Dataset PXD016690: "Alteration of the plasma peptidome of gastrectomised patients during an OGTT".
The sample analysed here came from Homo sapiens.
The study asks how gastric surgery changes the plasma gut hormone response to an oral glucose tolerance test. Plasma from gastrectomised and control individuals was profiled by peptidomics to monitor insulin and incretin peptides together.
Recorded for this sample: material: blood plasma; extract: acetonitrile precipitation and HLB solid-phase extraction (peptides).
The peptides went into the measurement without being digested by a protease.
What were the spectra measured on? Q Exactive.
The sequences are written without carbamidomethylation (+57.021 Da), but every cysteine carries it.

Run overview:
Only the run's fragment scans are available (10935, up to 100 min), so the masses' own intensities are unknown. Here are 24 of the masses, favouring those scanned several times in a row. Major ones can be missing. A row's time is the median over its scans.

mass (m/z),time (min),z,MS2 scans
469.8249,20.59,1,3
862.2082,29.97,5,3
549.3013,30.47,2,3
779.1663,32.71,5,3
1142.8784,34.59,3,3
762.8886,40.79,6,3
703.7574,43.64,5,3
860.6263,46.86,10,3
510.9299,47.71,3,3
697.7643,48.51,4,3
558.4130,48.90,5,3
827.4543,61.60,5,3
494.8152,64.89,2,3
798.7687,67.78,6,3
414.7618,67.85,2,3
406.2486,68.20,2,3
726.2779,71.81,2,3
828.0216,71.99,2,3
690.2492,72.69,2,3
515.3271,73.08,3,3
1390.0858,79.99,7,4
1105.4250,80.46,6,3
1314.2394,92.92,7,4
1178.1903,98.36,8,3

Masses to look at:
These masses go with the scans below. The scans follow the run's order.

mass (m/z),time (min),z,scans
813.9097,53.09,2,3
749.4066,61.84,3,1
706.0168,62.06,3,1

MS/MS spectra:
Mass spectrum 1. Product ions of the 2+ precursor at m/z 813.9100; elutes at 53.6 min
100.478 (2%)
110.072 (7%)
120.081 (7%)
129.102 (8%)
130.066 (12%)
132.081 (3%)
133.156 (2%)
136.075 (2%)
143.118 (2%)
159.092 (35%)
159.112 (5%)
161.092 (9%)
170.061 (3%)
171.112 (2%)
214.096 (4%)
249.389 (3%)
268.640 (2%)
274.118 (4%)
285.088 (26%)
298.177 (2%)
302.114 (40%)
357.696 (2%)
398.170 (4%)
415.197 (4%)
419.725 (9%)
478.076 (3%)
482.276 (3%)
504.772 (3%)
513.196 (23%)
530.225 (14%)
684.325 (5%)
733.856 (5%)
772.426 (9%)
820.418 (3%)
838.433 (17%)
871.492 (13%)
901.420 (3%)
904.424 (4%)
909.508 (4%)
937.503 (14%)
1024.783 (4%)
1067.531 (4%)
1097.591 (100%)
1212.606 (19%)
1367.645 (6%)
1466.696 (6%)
Candidate sequences: {"WDLDPEVRPTSAVAA": "very strong"}
Ions assigned: 143.118 = int(AV-CO) | 159.092 = imm(W) | 161.092 = y2+ | 171.112 = int(AV) | 274.118 = a2+ | 302.114 = b2+ | 415.197 = b3+ | 530.225 = b4+ | 684.325 = b12++ | 733.856 = b13++ | 772.426 = y8+ | 871.492 = y9+ | 1097.591 = y11+ | 1212.606 = y12+ | 1367.645 = b12+ | 1466.696 = b13+

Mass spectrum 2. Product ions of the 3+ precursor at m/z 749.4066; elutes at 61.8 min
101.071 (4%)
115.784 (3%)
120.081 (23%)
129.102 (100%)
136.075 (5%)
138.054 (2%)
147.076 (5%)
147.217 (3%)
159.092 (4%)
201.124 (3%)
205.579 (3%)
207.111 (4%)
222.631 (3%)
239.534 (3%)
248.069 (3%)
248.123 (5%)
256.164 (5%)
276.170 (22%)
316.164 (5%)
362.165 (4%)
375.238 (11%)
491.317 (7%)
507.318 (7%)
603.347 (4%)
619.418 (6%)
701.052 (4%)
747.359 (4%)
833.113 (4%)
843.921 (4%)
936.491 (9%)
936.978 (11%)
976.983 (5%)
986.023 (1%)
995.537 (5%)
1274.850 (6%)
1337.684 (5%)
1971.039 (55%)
Candidate sequences: {"FKVSFLSALEEYTKKLNTQ": "strong"}
Ions assigned: 101.071 = imm(Q) | 120.081 = imm(F) | 136.075 = imm(Y) | 147.076 = y1+ | 201.124 = int(LS) | 222.631 = b4-H2O++ | 248.123 = y2+ | 276.170 = b2+ | 362.165 = y3+ | 375.238 = b3+ | 603.347 = y5+ | 936.491 = y16++ | 986.023 = y17++ | 1971.039 = y17+

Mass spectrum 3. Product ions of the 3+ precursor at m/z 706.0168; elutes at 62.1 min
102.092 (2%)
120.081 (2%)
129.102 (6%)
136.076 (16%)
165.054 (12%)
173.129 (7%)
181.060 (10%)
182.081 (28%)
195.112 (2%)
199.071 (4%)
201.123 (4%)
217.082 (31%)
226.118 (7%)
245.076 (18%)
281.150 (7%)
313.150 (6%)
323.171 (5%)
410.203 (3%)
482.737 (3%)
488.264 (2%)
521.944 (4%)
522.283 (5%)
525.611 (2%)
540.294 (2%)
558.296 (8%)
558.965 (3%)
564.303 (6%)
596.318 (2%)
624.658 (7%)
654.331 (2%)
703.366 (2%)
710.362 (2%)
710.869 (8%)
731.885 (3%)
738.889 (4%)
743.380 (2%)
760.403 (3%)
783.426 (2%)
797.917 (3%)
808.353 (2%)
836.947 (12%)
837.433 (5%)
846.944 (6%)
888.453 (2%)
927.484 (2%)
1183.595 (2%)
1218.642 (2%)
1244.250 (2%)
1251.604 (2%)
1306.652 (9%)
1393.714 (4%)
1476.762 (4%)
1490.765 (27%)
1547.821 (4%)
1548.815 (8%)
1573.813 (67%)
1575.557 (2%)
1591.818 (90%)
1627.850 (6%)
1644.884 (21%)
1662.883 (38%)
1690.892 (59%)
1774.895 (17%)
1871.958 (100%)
Candidate sequences: {"DEPPQSPWDRVKDLATVY": "strong"}
Ions assigned: 136.076 = imm(Y) | 182.081 = y1+ | 217.082 = a2+ | 245.076 = b2+ | 281.150 = y2+ | 313.150 = int(PQS) | 323.171 = int(PPQ) | 410.203 = int(PPQS) | 624.658 = y16+++ | 654.331 = int(PWDRV) | 731.885 = y12++ | 927.484 = y16-H2O++ | 1774.895 = y15+ | 1871.958 = y16+

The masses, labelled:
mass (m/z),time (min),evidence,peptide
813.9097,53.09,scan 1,WDLDPEVRPTSAVAA
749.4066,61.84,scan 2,FKVSFLSALEEYTKKLNTQ
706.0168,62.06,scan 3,DEPPQSPWDRVKDLATVY